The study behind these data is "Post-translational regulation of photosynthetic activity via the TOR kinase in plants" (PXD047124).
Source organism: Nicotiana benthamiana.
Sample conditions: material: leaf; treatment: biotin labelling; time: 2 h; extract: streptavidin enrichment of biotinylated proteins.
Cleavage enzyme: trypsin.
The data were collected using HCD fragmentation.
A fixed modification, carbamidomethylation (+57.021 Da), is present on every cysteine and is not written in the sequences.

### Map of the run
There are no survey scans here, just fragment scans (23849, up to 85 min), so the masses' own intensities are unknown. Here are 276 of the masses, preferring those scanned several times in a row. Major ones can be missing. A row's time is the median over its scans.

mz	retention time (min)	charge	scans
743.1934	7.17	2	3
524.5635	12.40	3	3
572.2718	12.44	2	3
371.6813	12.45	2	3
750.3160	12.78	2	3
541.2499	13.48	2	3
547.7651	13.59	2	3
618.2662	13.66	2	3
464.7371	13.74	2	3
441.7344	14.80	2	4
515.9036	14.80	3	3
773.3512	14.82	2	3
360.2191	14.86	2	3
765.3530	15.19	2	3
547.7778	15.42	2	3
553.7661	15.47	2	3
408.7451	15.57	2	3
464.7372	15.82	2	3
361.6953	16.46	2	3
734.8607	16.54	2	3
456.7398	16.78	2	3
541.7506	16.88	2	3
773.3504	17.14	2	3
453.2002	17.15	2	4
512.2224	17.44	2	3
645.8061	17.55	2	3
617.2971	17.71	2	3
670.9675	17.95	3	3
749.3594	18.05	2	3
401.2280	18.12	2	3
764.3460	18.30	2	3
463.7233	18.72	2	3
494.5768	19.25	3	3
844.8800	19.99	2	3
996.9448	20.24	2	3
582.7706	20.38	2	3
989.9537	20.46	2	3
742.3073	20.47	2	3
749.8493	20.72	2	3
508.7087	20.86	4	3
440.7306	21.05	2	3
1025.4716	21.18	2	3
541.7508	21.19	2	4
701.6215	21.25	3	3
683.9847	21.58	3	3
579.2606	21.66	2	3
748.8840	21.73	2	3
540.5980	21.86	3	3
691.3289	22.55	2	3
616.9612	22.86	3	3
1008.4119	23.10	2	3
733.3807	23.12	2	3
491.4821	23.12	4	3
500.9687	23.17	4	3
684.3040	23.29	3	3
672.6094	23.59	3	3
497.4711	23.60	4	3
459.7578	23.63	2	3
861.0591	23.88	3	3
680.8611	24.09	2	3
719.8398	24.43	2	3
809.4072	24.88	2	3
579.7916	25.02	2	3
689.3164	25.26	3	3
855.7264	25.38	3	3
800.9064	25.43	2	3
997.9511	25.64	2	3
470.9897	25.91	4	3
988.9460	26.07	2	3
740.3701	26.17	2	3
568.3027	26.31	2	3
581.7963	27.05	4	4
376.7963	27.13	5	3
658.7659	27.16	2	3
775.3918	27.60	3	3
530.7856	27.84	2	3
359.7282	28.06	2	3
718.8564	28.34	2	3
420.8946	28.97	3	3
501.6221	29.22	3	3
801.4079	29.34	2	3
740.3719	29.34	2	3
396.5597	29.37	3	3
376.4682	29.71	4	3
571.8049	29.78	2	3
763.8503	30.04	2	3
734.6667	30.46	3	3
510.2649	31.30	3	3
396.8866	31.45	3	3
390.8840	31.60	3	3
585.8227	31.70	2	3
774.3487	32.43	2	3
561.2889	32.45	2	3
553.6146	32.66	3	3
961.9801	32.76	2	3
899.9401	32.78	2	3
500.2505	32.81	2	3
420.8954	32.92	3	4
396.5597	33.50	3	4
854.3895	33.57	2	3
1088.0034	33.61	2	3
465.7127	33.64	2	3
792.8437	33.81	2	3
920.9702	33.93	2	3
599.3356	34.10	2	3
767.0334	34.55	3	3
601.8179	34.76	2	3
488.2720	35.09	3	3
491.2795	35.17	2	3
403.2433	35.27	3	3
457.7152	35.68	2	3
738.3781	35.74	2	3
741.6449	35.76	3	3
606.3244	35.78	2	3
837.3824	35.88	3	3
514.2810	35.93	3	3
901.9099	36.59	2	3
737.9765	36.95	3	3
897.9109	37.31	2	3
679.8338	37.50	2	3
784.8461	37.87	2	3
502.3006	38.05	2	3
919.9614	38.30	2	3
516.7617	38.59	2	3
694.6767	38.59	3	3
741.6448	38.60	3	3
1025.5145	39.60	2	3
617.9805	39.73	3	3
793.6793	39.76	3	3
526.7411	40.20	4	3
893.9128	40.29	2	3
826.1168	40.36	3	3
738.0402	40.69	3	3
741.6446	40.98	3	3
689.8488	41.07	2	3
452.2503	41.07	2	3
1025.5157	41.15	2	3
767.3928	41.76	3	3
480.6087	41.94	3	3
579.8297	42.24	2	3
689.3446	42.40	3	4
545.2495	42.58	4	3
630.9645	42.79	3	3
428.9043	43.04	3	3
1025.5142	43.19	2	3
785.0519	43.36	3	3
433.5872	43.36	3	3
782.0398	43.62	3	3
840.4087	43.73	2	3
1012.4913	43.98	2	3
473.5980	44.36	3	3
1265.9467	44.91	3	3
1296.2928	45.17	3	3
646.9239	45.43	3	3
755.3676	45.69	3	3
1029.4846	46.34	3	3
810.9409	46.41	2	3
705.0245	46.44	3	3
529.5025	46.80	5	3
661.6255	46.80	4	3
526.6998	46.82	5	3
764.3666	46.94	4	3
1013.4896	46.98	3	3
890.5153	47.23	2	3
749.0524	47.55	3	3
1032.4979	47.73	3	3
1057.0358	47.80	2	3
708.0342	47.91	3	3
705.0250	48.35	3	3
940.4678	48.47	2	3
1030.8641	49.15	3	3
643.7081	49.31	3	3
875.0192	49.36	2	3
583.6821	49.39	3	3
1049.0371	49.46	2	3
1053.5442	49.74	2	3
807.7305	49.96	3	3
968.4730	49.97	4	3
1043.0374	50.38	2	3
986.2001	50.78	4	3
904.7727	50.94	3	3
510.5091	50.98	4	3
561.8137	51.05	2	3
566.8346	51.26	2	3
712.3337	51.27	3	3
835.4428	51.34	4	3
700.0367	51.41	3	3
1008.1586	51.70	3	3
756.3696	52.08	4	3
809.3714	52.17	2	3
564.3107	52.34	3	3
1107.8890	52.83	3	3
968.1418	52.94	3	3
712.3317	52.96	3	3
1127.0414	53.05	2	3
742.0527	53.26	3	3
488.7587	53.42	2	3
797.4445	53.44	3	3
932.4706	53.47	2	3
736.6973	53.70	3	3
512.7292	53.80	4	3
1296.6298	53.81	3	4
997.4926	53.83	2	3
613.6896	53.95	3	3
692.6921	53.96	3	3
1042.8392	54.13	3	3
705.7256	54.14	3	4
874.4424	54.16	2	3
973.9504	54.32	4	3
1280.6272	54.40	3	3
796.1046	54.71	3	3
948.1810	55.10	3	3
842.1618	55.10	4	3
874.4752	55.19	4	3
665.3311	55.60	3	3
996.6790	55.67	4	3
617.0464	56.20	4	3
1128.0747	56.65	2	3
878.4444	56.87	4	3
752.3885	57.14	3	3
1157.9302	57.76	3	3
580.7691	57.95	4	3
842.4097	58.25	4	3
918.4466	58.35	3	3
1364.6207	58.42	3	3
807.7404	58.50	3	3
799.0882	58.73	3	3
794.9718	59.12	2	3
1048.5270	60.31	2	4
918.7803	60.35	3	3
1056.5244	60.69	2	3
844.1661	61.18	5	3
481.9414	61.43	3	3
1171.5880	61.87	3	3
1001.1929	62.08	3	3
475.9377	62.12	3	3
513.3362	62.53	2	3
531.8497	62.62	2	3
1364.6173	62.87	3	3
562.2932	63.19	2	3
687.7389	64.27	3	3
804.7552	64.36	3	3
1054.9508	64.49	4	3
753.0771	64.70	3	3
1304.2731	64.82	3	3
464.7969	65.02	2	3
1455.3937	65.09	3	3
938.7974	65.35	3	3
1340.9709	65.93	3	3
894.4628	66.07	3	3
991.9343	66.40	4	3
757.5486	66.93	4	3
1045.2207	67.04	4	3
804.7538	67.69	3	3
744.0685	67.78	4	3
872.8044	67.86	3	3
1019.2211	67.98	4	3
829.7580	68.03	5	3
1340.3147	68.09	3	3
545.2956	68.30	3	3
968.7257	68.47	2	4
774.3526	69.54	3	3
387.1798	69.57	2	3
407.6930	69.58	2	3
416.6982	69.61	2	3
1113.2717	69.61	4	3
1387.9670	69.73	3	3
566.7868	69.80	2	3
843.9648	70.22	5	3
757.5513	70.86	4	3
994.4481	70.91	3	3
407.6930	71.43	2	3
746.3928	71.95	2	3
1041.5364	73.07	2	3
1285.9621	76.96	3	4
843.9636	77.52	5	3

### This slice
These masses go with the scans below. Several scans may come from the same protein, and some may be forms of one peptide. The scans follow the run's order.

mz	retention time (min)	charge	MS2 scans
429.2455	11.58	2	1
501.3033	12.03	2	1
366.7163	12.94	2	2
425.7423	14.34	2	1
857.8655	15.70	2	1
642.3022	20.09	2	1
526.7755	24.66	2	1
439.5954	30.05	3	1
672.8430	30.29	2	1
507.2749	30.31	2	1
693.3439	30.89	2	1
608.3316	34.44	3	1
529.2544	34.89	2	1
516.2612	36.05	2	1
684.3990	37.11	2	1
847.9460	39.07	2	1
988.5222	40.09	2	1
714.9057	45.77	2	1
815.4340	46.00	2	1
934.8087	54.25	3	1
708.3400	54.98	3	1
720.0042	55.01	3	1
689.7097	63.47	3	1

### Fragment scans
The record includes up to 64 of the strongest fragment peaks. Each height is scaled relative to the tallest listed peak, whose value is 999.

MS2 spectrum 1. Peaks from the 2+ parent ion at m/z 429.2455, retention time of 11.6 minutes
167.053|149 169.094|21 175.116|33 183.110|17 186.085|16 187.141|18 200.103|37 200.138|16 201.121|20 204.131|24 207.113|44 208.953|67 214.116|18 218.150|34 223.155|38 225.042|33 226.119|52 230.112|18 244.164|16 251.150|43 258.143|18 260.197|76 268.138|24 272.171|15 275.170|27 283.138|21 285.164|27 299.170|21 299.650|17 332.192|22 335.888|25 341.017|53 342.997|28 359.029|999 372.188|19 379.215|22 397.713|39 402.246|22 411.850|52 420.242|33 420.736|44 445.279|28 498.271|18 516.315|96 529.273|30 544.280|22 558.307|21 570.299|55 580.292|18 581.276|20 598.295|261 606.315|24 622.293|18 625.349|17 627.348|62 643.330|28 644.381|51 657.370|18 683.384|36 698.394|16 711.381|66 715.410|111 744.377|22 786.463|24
Assignment: AAAQANLAK
Confidence: 0.99
Peak annotations:
mz,ion
218.150,y2
445.279,y4
516.315,y5
644.381,y6
715.410,y7
214.116,b3
711.381,b8
200.138,y2-18
201.121,y2-17
627.348,y6-17
698.394,y7-17
683.384,a8
420.242,p-18^2
420.736,p-17^2

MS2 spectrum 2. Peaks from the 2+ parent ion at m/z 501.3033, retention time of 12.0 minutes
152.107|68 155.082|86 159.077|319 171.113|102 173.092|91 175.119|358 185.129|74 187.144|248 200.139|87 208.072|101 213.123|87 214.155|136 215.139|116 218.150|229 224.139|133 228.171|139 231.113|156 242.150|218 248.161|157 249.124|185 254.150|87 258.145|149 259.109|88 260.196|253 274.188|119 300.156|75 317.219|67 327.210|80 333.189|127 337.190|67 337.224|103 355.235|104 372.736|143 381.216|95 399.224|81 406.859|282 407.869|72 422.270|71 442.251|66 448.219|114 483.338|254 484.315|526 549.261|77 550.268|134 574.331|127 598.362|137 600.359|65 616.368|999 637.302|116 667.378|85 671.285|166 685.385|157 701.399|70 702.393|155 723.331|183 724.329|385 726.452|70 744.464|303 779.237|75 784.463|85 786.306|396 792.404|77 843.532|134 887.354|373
Assignment: SAVKPTTVAK
Confidence: 0.99
Peak annotations:
mz,ion
218.150,y2
317.219,y3
616.368,y6
744.464,y7
372.736,y7^2
843.532,y8
422.270,y8^2
159.077,b2
258.145,b3
242.150,b5^2
685.385,b7
784.463,b8
200.139,y2-18
598.362,y6-18
726.452,y7-18
667.378,b7-18
300.156,int(PTT)
399.224,int(PTTV)

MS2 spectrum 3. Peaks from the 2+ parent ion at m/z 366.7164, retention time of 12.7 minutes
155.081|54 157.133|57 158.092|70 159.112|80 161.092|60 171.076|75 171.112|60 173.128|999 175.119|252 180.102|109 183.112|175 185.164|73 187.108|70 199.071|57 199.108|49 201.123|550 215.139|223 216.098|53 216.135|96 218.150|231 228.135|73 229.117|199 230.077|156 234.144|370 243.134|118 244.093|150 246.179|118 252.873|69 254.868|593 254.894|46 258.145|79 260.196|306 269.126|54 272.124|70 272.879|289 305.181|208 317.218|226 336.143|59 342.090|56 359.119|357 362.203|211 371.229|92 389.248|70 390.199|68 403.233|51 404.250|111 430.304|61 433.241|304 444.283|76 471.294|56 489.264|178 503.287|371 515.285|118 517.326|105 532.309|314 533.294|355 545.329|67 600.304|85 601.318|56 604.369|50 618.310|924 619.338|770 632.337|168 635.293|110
Assignment: ISVAGASK
Confidence: 0.99
Peak annotations:
mz,ion
234.144,y2
305.181,y3
362.203,y4
433.241,y5
532.309,y6
619.338,y7
201.123,b2
371.229,b4
216.135,y2-18
515.285,y6-17
258.145,y6-17^2
183.112,b2-18
173.128,a2
216.098,int(GAS)
228.135,int(VAG)

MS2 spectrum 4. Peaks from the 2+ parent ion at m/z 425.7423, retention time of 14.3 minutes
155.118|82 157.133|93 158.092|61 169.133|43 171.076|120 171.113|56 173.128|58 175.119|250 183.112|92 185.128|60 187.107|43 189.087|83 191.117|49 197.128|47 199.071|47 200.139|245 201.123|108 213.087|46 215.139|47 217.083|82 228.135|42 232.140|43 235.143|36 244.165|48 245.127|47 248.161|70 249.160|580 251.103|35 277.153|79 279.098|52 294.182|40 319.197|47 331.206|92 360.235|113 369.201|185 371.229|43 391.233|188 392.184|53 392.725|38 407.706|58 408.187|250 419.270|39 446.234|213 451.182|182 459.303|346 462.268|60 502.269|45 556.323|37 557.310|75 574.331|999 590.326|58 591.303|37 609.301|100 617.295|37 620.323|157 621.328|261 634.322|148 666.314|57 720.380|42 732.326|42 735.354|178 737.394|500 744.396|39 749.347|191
Assignment: unassigned

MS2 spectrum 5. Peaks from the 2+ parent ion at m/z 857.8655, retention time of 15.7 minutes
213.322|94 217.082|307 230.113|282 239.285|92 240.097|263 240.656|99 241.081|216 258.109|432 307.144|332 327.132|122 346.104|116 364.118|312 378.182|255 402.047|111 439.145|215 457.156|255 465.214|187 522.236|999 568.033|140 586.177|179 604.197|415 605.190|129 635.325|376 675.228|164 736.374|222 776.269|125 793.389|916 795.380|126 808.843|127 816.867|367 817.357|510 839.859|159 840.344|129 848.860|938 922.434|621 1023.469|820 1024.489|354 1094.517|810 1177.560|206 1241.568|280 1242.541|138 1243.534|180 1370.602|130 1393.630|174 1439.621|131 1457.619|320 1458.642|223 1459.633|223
Assignment: QESEM[+15.9949]ATEGTLGSACK
Confidence: 0.75
Peak annotations:
mz,ion
307.144,y2
378.182,y3
465.214,y4
522.236,y5
635.325,y6
736.374,y7
793.389,y8
922.434,y9
1023.469,y10
1094.517,y11
1241.568,y12
1370.602,y13
1457.619,y14
258.109,b2
1177.560,y12-64
1393.630,y14-64
1439.621,y14-18
240.097,b2-18
241.081,b2-17
327.132,b3-18
457.156,b4-17
604.197,b5-17
675.228,b6-17
776.269,b7-17
230.113,a2
848.860,p-18^2
217.082,int(ES)
364.118,int(SEM[+15.9949])

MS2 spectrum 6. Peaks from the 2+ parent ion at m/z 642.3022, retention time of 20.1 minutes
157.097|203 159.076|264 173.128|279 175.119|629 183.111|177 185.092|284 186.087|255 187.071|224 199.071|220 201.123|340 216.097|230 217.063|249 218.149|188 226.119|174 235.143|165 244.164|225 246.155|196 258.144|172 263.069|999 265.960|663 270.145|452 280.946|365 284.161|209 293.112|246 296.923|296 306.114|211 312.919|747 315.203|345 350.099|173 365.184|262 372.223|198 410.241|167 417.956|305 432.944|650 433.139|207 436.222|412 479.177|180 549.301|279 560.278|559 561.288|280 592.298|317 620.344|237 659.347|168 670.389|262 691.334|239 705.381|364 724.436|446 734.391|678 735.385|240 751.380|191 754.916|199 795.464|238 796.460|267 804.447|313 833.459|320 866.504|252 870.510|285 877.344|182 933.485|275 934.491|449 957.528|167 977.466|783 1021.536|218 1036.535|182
Assignment: M[+15.9949]DSTVNALAM[+15.9949]AK
Confidence: 0.99
Peak annotations:
mz,ion
218.149,y2
365.184,y3
436.222,y4
549.301,y5
620.344,y6
734.391,y7
833.459,y8
934.491,y9
1021.536,y10
263.069,b2
350.099,b3
201.123,y2-17
372.223,y4-64
670.389,y7-64
957.528,y10-64
560.278,y11-17^2
199.071,b2-64
433.139,b4-18

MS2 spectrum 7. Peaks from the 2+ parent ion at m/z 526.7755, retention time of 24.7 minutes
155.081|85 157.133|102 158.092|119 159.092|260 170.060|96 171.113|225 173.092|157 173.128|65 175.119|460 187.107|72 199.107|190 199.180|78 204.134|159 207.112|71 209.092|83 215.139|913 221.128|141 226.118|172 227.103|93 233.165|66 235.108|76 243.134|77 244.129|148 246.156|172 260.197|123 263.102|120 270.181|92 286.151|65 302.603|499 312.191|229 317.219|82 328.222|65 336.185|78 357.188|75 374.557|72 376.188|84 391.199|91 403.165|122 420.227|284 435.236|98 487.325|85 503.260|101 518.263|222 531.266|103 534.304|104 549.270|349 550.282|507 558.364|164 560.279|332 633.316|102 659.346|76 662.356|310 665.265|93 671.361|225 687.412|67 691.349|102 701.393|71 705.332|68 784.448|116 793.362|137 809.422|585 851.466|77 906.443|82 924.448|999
Assignment: KDFIECLK
Confidence: 0.99
Peak annotations:
mz,ion
260.197,y2
420.227,y3
549.270,y4
662.356,y5
809.422,y6
924.448,y7
244.129,b2
391.199,b3
906.443,b7
226.118,b2-18
227.103,b2-17
518.263,p-17^2
376.188,int(DFI)
403.165,int(IEC)

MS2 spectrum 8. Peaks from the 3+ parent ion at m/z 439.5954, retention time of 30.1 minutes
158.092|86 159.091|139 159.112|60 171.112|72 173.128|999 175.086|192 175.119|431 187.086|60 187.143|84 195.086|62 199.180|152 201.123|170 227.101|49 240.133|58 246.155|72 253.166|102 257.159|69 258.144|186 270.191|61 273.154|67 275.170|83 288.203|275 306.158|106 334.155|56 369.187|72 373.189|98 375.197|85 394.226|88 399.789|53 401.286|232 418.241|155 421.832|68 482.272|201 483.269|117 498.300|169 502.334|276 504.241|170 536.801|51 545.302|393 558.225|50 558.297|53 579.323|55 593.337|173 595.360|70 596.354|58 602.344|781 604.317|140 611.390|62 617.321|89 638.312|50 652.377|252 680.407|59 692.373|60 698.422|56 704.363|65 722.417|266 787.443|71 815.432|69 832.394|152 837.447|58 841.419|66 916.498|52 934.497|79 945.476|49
Assignment: ILRPN[+0.9840]GYTIIR
Confidence: 0.98
Peak annotations:
mz,ion
175.119,y1
288.203,y2
401.286,y3
502.334,y4
722.417,y6
837.447,y7
934.497,y8
602.344,y10^2
595.360,b5
652.377,b6
815.432,b7
158.092,y1-17
270.191,y2-18
536.801,y9-18^2
593.337,y10-18^2
199.180,a2
787.443,a7
369.187,int(RPN[+0.9840])
482.272,int(LRPN[+0.9840])

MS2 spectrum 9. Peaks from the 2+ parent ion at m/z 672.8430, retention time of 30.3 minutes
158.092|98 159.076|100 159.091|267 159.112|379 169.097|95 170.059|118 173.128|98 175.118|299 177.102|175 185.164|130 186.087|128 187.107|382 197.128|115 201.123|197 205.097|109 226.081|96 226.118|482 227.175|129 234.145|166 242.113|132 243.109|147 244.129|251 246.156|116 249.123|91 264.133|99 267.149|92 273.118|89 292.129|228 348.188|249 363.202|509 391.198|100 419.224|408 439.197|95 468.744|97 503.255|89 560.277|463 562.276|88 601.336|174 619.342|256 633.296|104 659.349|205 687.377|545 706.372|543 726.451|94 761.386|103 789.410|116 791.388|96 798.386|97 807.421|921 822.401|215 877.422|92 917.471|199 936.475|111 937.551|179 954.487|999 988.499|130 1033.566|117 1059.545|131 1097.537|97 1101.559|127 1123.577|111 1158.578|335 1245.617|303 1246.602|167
Assignment: VSGFFTSSIANSK
Confidence: 0.99
Peak annotations:
mz,ion
234.145,y2
348.188,y3
419.224,y4
619.342,y6
706.372,y7
807.421,y8
954.487,y9
1101.559,y10
1158.578,y11
1245.617,y12
187.107,b2
244.129,b3
391.198,b4
601.336,y6-18
789.410,y8-18
936.475,y9-18
468.744,y9-18^2
169.097,b2-18
226.118,b3-18
159.112,a2
363.202,a4
158.092,int(AN-28)
173.128,int(SI-28)
177.102,int(GF-28)
186.087,int(AN)
201.123,int(SI)
205.097,int(GF)
249.123,int(FT)
273.118,int(ANS)
292.129,int(SGF)
439.197,int(SGFF)

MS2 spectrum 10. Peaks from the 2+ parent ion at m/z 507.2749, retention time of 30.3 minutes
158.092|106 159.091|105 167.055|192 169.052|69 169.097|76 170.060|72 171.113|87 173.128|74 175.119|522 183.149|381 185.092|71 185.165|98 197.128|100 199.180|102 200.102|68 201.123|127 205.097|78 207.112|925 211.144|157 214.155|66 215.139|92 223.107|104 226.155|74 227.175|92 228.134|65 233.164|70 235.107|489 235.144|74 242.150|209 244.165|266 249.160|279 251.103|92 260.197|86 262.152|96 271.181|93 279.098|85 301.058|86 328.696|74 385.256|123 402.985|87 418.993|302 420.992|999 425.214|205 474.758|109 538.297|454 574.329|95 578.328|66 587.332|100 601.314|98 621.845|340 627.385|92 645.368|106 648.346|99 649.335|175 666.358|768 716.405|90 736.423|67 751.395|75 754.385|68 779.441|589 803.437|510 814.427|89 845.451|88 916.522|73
Assignment: SFIQIYSR
Confidence: 0.99
Peak annotations:
mz,ion
175.119,y1
262.152,y2
425.214,y3
538.297,y4
666.358,y5
779.441,y6
235.107,b2
158.092,y1-17
648.346,y5-18
649.335,y5-17
207.112,a2

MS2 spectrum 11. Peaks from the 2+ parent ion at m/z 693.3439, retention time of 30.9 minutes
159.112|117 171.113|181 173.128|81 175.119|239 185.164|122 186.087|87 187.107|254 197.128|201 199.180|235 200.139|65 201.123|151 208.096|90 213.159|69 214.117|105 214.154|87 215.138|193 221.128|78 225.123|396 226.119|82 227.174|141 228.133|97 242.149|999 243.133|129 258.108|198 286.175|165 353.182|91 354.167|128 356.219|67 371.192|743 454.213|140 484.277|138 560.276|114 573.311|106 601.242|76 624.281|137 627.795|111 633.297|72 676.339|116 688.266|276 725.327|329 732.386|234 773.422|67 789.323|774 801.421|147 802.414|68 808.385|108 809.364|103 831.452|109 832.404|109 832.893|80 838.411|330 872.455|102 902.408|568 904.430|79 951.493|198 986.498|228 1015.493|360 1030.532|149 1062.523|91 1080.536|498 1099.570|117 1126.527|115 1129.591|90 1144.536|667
Assignment: LQELLTSM[+15.9949]CFK
Confidence: 0.99
Peak annotations:
mz,ion
454.213,y3
601.242,y4
789.323,y6
902.408,y7
1015.493,y8
1144.536,y9
242.149,b2
371.192,b3
484.277,b4
624.281,y5-64
725.327,y6-64
838.411,y7-64
951.493,y8-64
1080.536,y9-64
1126.527,y9-18
627.795,y10-18^2
225.123,b2-17
353.182,b3-18
354.167,b3-17
214.154,a2
197.128,int(LT-18)
199.180,int(LL-28)
215.138,int(LT)
227.174,int(LL)
243.133,int(EL)
258.108,int(QE)
356.219,int(ELL)

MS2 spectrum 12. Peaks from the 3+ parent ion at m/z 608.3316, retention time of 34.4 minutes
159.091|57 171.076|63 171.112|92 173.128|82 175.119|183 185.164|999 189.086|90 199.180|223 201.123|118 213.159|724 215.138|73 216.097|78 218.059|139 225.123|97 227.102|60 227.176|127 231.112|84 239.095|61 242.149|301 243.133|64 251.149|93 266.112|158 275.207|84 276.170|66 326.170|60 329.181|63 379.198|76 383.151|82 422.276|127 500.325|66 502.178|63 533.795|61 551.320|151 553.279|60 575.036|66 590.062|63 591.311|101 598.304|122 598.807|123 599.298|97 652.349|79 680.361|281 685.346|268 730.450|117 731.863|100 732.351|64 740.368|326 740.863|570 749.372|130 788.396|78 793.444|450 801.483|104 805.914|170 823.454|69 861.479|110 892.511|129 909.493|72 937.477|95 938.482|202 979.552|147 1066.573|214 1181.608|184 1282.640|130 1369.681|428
Assignment: VLIQSTDSSVLEEFKK
Confidence: 0.99
Peak annotations:
mz,ion
275.207,y2
422.276,y3
551.320,y4
680.361,y5
793.444,y6
892.511,y7
979.552,y8
1066.573,y9
533.795,y9^2
1181.608,y10
591.311,y10^2
1282.640,y11
1369.681,y12
685.346,y12^2
749.372,y13^2
805.914,y14^2
213.159,b2
740.863,y13-17^2
185.164,a2
171.076,int(ST-18)
189.086,int(ST)
199.180,int(LI-28)
215.138,int(LE-28)
216.097,int(QS)
225.123,int(LE-18)
227.176,int(LI)
242.149,int(IQ)
243.133,int(LE)
276.170,int(FK)
329.181,int(IQS)

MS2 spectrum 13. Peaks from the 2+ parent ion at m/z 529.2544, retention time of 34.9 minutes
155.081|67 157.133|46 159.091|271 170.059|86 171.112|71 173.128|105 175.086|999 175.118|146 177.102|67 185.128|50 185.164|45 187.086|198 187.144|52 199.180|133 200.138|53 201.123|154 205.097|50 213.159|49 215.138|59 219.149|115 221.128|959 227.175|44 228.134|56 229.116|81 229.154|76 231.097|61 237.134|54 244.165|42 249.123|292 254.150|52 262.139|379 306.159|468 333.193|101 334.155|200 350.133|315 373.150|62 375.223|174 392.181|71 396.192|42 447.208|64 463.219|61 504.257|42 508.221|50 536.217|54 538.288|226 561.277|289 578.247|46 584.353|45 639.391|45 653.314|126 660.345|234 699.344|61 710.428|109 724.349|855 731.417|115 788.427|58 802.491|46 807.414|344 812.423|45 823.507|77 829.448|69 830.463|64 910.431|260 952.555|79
Assignment: FWADYIDK
Confidence: 0.99
Peak annotations:
mz,ion
262.139,y2
375.223,y3
538.288,y4
653.314,y5
724.349,y6
910.431,y7
334.155,b2
447.208,y7-17^2
306.159,a2
350.133,int(ADY)
373.150,int(WAD)
392.181,int(DYI)
463.219,int(ADYI)
536.217,int(WADY)
159.091,immonium W

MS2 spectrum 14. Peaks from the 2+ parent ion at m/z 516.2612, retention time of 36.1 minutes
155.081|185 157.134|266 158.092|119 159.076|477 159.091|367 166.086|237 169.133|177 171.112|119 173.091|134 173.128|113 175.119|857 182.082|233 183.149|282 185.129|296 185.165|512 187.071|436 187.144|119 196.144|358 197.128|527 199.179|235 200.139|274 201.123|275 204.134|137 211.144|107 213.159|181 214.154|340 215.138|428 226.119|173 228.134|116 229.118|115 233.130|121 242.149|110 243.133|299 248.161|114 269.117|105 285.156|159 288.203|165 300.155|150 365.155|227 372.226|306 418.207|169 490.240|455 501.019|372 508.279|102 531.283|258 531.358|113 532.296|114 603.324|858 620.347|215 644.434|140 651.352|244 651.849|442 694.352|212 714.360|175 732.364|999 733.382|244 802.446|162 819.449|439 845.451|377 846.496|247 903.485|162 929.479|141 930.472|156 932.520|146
Assignment: DALELWER
Confidence: 0.99
Peak annotations:
mz,ion
175.119,y1
490.240,y3
603.324,y4
732.364,y5
845.451,y6
187.071,b2
300.155,b3
158.092,y1-17
714.360,y5-18
159.076,a2
159.091,immonium W

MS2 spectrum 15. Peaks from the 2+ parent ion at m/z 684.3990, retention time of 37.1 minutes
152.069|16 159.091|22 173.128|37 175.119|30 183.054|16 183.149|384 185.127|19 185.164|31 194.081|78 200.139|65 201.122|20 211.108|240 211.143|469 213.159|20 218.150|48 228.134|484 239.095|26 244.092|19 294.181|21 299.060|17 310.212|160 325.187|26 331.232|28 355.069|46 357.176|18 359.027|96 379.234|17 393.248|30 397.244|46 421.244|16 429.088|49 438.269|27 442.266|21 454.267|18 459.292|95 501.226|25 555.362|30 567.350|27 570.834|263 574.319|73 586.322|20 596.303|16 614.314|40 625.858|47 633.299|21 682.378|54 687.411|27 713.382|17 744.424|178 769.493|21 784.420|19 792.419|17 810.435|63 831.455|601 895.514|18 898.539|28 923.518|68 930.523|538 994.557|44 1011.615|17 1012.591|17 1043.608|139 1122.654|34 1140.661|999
Assignment: ASPTLETIGPLIR
Confidence: 0.60
Peak annotations:
mz,ion
175.119,y1
555.362,y5
769.493,y7
898.539,y8
1011.615,y9
357.176,b4
228.134,a3

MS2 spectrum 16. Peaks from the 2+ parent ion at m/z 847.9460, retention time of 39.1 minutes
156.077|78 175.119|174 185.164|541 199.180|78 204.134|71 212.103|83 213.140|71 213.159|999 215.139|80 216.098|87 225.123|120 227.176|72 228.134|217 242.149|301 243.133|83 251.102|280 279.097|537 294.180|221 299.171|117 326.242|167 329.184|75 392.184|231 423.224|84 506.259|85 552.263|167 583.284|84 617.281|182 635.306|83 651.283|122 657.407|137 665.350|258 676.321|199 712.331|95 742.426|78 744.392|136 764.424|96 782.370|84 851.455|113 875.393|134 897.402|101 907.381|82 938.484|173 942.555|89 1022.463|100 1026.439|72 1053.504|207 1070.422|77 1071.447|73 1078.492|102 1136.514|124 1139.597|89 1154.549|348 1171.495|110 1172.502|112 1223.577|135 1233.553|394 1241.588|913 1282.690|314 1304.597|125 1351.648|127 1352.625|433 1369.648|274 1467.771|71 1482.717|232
Relative to scan 12, this peptide measures about 128.10 Da lighter. Recurring here: that scan's b2. Shifted by that mass: scan 12's y3 to 294.180 (y2 here), y4 to 423.224 (y3 here), y5 to 552.263 (y4 here), y6 to 665.350 (y5 here), y7 to 764.424 (y6 here).
Assignment: VLIQSTDSSVLEEFK
Confidence: 0.99
Peak annotations:
mz,ion
294.180,y2
423.224,y3
552.263,y4
665.350,y5
764.424,y6
851.455,y7
938.484,y8
1053.504,y9
1154.549,y10
1241.588,y11
1369.648,y12
1482.717,y13
213.159,b2
326.242,b3
1223.577,y11-18
1351.648,y12-18
1352.625,y12-17
676.321,y12-18^2
185.164,a2
199.180,int(LI-28)
215.139,int(LE-28)
216.098,int(QS)
225.123,int(LE-18)
227.176,int(LI)
242.149,int(IQ)
243.133,int(LE)
329.184,int(IQS)

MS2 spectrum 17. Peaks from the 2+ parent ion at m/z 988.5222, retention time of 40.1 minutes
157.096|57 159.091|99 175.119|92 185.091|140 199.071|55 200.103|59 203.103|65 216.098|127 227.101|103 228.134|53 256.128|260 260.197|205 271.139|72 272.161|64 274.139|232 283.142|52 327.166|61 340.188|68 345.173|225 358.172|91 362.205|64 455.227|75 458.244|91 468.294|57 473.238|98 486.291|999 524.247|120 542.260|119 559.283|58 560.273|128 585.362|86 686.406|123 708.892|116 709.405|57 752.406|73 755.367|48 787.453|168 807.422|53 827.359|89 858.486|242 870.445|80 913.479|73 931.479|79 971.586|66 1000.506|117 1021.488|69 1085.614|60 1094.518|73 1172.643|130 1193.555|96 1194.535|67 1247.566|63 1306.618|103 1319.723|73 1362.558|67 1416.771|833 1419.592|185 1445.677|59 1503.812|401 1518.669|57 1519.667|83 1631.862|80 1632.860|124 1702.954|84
Assignment: TTAAQSPFSNIATTVPELK
Confidence: 0.99
Peak annotations:
mz,ion
260.197,y2
486.291,y4
585.362,y5
686.406,y6
787.453,y7
858.486,y8
971.586,y9
1085.614,y10
1172.643,y11
1319.723,y12
1416.771,y13
708.892,y13^2
1503.812,y14
752.406,y14^2
1631.862,y15
203.103,b2
274.139,b3
345.173,b4
473.238,b5
560.273,b6
807.422,y15-18^2
185.091,b2-18
256.128,b3-18
327.166,b4-18
455.227,b5-18
542.260,b6-18
200.103,int(AQ)
216.098,int(QS)
227.101,int(PE)
228.134,int(NI)
271.139,int(AAQ)
340.188,int(PEL)
358.172,int(AAQS)
559.283,int(PFSNI)
1632.860,y15 iso1

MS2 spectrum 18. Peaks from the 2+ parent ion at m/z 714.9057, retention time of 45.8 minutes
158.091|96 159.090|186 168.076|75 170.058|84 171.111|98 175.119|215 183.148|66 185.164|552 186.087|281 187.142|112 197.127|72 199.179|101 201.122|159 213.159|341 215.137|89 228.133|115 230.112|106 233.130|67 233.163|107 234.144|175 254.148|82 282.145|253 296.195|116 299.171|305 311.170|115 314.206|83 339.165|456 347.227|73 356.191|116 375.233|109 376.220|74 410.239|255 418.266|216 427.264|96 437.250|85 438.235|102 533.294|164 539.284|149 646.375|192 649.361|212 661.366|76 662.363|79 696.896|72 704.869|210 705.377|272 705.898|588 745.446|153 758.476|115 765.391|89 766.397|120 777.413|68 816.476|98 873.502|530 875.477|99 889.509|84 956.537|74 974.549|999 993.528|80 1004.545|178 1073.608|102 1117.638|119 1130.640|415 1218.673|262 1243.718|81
Assignment: QGLGVTGAVLDALSK
Confidence: 0.99
Peak annotations:
mz,ion
234.144,y2
347.227,y3
418.266,y4
533.294,y5
646.375,y6
745.446,y7
816.476,y8
873.502,y9
437.250,y9^2
974.549,y10
1073.608,y11
1130.640,y12
1243.718,y13
186.087,b2
299.171,b3
356.191,b4
956.537,y10-18
168.076,b2-18
282.145,b3-17
339.165,b4-17
438.235,b5-17
539.284,b6-17
766.397,b9-17
993.528,b11-18
158.091,a2
705.898,p-18^2
171.111,int(GL)
185.164,int(VL-28)
201.122,int(VT)
213.159,int(VL)
228.133,int(GLG)
230.112,int(TGA)

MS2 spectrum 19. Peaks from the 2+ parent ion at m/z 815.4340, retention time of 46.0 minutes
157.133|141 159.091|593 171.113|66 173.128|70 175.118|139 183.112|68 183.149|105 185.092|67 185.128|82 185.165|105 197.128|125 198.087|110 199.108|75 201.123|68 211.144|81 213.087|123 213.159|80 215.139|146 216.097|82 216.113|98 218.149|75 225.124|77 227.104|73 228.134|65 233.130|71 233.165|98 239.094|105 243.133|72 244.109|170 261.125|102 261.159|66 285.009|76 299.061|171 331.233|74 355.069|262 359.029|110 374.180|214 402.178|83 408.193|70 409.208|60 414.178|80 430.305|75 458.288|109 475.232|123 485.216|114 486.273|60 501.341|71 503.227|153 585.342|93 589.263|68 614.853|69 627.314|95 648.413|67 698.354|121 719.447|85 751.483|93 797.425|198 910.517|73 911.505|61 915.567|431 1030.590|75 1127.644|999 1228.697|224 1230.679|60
Assignment: ASGWTPDPVAFAVLAK
Confidence: 0.99
Peak annotations:
mz,ion
218.149,y2
331.233,y3
430.305,y4
501.341,y5
648.413,y6
719.447,y7
915.567,y9
458.288,y9^2
1030.590,y10
1127.644,y11
1228.697,y12
614.853,y12^2
216.097,b3
402.178,b4
503.227,b5
201.123,y2-17
198.087,b3-18
485.216,b5-18
374.180,a4
475.232,a5
157.133,int(LA-28)
171.113,int(VA)
185.092,int(PD-28)
185.128,int(LA)
185.165,int(VL-28)
197.128,int(PV)
199.108,int(TP)
213.087,int(PD)
213.159,int(VL)
216.113,int(GW-28)
244.109,int(GW)
409.208,int(PDPV)
486.273,int(PVAFA)
585.342,int(PVAFAV)
627.314,int(PDPVAF)
159.091,immonium W

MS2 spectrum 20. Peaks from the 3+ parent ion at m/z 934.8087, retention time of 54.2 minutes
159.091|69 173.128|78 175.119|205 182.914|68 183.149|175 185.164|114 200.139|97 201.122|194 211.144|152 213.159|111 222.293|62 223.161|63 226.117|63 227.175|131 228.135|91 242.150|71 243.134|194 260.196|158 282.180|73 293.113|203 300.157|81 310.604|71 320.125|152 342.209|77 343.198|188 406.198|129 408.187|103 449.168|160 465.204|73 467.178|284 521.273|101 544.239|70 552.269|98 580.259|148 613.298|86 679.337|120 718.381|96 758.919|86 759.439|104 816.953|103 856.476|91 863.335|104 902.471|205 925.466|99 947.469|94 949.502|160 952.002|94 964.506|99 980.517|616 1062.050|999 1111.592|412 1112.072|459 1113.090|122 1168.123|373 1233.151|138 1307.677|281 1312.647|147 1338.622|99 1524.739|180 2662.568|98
Assignment: SSYELVYGVGDDIRDIESSTILEIK with an M+1 precursor
Confidence: 0.90
Peak annotations:
mz,ion
260.196,y2
758.919,y13^2
902.471,y16^2
952.002,y17^2
980.517,y18^2
1062.050,y19^2
1111.592,y20^2
1168.123,y21^2
467.178,b4
580.259,b5
679.337,b6
320.125,b3-18
449.168,b4-18
552.269,a5
406.198,int(YEL)

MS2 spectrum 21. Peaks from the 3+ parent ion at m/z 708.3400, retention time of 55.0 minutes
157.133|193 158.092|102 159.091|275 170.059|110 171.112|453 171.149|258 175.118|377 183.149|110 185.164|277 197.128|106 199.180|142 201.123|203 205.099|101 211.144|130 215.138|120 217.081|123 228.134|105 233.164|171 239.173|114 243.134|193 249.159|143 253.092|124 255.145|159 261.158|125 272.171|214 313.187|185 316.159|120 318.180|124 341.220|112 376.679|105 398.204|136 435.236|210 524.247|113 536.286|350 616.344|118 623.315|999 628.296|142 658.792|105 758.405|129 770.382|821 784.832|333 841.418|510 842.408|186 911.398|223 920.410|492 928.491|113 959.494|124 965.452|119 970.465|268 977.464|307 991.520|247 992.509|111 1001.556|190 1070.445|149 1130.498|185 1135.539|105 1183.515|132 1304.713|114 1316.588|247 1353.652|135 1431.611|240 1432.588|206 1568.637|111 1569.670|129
Assignment: GLIGTIHDWCEAFSTYPR
Confidence: 0.99
Peak annotations:
mz,ion
175.118,y1
272.171,y2
435.236,y3
536.286,y4
623.315,y5
770.382,y6
841.418,y7
970.465,y8
1130.498,y9
1316.588,y10
658.792,y10^2
1431.611,y11
1568.637,y12
784.832,y12^2
920.410,y15^2
171.112,b2
341.220,b4
1353.652,b12
158.092,y1-17
255.145,y2-17
911.398,y15-18^2
1135.539,b10-18
197.128,int(TI-18)
215.138,int(TI)
253.092,int(HD)
159.091,immonium W

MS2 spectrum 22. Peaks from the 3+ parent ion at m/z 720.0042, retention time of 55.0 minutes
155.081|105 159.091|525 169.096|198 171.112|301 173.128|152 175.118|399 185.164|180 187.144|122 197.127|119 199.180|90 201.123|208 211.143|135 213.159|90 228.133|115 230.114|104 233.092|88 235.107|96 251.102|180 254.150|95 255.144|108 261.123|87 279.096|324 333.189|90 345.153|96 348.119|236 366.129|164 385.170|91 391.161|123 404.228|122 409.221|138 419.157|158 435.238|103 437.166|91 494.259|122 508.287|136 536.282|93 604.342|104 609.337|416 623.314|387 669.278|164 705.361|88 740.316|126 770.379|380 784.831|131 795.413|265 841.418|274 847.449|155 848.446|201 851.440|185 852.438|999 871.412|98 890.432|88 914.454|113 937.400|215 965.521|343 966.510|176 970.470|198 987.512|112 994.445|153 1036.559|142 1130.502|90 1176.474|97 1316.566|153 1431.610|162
Assignment: GLIGTFHDWCEAFSTYPR with an M+1 precursor
Confidence: 0.99
Peak annotations:
mz,ion
175.118,y1
435.238,y3
536.282,y4
623.314,y5
770.379,y6
970.470,y8
1130.502,y9
1431.610,y11
784.831,y12^2
937.400,y15^2
171.112,b2
841.418,b8
1316.566,b11
255.144,y2-17
159.091,immonium W

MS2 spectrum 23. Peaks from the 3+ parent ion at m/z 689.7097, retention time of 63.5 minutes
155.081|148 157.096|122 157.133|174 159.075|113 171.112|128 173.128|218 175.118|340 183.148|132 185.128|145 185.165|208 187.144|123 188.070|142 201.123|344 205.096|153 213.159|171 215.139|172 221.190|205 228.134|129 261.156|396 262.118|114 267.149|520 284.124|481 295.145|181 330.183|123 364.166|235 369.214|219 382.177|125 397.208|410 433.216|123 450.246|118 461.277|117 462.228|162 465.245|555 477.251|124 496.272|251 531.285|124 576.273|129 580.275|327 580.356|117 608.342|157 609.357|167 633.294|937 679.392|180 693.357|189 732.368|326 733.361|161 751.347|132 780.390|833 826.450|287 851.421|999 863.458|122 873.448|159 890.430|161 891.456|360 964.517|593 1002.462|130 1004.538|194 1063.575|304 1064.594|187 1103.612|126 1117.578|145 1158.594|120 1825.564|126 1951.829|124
Assignment: FFSLLPGEIVLASLDGFNK
Confidence: 0.99
Peak annotations:
mz,ion
261.156,y2
465.245,y4
580.275,y5
693.357,y6
780.390,y7
851.421,y8
964.517,y9
1063.575,y10
295.145,b2
382.177,b3
608.342,b5
891.456,b8
1004.538,b9
1103.612,b10
364.166,b3-18
477.251,b4-18
873.448,b8-18
267.149,a2
155.081,int(PG)
157.133,int(LA-28)
159.075,int(AS)
173.128,int(SL-28)
185.128,int(LA)
185.165,int(IV-28)
201.123,int(SL)
205.096,int(GF)
213.159,int(IV)
262.118,int(FN)
284.124,int(PGE)
397.208,int(LPGE)
461.277,int(FSLL)
609.357,int(PGEIVL)

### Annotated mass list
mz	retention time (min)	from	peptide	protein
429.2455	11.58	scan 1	AAAQANLAK	Uncharacterized protein LOC104210178 (A0A1U7V6E6)
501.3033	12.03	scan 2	SAVKPTTVAK	Uncharacterized protein LOC104210178 (A0A1U7V6E6)
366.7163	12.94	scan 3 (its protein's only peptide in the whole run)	ISVAGASK	Proteasome subunit beta (A0A1U7X190) (rests on one peptide)
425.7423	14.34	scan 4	unlabelled	-
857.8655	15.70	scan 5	QESEM[+15.9949]ATEGTLGSACK (uncertain)	-
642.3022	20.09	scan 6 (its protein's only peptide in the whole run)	M[+15.9949]DSTVNALAM[+15.9949]AK	Chaperone protein dnaJ 15 (A0A1U7X707) (rests on one peptide)
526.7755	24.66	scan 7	KDFIECLK	Probable glutathione S-transferase (Q03666) (or a close relative)
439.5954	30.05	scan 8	ILRPN[+0.9840]GYTIIR	Methyltransferase (A0A1U7Y5K5)
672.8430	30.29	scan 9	VSGFFTSSIANSK	Uncharacterized protein LOC104210178 (A0A1U7V6E6)
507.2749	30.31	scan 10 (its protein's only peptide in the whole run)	SFIQIYSR	Uncharacterized protein LOC104230776 (A0A1U7WTM6) (rests on one peptide)
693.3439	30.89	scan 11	LQELLTSM[+15.9949]CFK	Methyltransferase (A0A1U7Y5K5)
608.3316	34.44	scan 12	VLIQSTDSSVLEEFKK	NtGPDL
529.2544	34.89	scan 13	FWADYIDK	Probable glutathione S-transferase (Q03666) (or a close relative)
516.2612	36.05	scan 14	DALELWER	Pentatricopeptide repeat-containing protein At5g46580, chloroplastic (A0A1S4BSR5)
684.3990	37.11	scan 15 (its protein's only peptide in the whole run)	ASPTLETIGPLIR (uncertain)	Uncharacterized protein LOC104236980 (A0A1U7XS78), if the peptide is right (rests on one peptide)
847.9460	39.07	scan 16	VLIQSTDSSVLEEFK	NtGPDL
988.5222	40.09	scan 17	TTAAQSPFSNIATTVPELK	NtGPDL
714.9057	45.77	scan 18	QGLGVTGAVLDALSK	NtGPDL
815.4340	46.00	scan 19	ASGWTPDPVAFAVLAK	Pentatricopeptide repeat-containing protein At5g46580, chloroplastic (A0A1S4BSR5)
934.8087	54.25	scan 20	SSYELVYGVGDDIRDIESSTILEIK with an M+1 precursor	NtGPDL
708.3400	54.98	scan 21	GLIGTIHDWCEAFSTYPR	Methyltransferase (A0A1U7Y5K5)
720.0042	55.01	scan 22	GLIGTFHDWCEAFSTYPR with an M+1 precursor	a variant or close relative of Methyltransferase (A0A1U7Y5K5)
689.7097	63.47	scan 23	FFSLLPGEIVLASLDGFNK	Uncharacterized protein LOC104210178 (A0A1U7V6E6)

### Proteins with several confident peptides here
- Scans 1, 2, 9 and 23: 4 peptides of Uncharacterized protein LOC104210178 (LOC104210178, A0A1U7V6E6, Nicotiana sylvestris). These scans cover residues 318-330, 335-353 and 417-435 of its 441 residues.
- Scans 7 and 13: 2 peptides of Probable glutathione S-transferase (Q03666, Nicotiana tabacum). These scans cover residues 99-106 and 128-135 of its 221 residues. Each could also come from a close relative.
- Scans 8, 11, 21 and 22: 4 peptides of Methyltransferase (LOC104241283, A0A1U7Y5K5, Nicotiana sylvestris) or of its close relatives.
- Scans 12, 16, 17, 18 and 20: 5 peptides of glycerophosphodiester phosphodiesterase (NtGPDL, Q2WGN6, Nicotiana tabacum). These scans cover residues 411-429, 504-518 and 529-569 of its 752 residues.
- Scans 14 and 19: 2 peptides of Pentatricopeptide repeat-containing protein At5g46580, chloroplastic (LOC107811499, A0A1S4BSR5, Nicotiana tabacum). These scans cover residues 283-298 and 378-385 of its 706 residues.